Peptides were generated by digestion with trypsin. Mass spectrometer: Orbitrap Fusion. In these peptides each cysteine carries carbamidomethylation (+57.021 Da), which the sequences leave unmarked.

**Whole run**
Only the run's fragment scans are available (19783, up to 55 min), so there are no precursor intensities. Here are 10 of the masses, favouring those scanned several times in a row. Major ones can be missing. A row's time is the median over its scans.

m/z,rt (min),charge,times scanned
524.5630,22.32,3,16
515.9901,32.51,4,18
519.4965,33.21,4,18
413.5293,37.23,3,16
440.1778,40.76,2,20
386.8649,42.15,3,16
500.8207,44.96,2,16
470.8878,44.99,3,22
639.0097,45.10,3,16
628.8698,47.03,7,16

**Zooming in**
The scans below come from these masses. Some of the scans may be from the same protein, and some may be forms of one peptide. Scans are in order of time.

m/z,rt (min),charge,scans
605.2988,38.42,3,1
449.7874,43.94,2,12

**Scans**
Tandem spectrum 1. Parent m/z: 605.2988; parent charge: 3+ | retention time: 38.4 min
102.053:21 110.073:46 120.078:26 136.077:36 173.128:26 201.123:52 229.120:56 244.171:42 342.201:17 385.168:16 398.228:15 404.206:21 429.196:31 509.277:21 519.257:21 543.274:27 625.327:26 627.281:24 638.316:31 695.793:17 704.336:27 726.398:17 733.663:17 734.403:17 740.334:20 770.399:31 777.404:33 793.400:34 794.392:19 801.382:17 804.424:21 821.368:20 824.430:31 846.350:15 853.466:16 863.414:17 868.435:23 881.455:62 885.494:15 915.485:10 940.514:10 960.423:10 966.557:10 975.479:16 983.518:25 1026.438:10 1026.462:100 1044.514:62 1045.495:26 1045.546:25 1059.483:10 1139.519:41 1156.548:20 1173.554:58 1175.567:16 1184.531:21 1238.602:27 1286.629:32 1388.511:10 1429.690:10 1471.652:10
Rank 1: VEADLLEYGSVEQHPK - high, 99%
Marked peaks: 110.07 (imm H), 136.08 (imm Y), 201.12 (a2), 229.12 (b2), 404.21 (y7-NH3 2+), 429.20 (int(EADL)), 509.28 (y4), 638.32 (y5), 770.40 (b7), 793.40 (y14 2+), 824.43 (y7), 881.46 (y8), 1044.51 (y9), 1059.48 (b10-H2O), 1156.55 (y10-NH3), 1173.55 (y10), 1286.63 (y11)

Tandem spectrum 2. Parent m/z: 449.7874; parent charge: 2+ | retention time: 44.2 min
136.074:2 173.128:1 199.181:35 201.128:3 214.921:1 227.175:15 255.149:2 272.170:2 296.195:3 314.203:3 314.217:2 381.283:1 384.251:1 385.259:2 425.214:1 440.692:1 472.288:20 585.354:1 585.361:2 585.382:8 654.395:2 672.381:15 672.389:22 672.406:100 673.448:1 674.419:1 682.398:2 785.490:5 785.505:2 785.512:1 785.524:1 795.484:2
Rank 1: LLSISLPR - high, 99%
Marked peaks: 199.18 (a2), 227.18 (b2), 255.15 (y2-NH3), 272.17 (y2), 296.20 (b3-H2O), 314.20 (b3), 385.26 (y3), 472.29 (y4), 585.38 (y5), 654.40 (y6-H2O), 672.41 (y6), 785.49 (y7)

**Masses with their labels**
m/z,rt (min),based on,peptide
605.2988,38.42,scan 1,VEADLLEYGSVEQHPK
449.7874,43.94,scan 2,LLSISLPR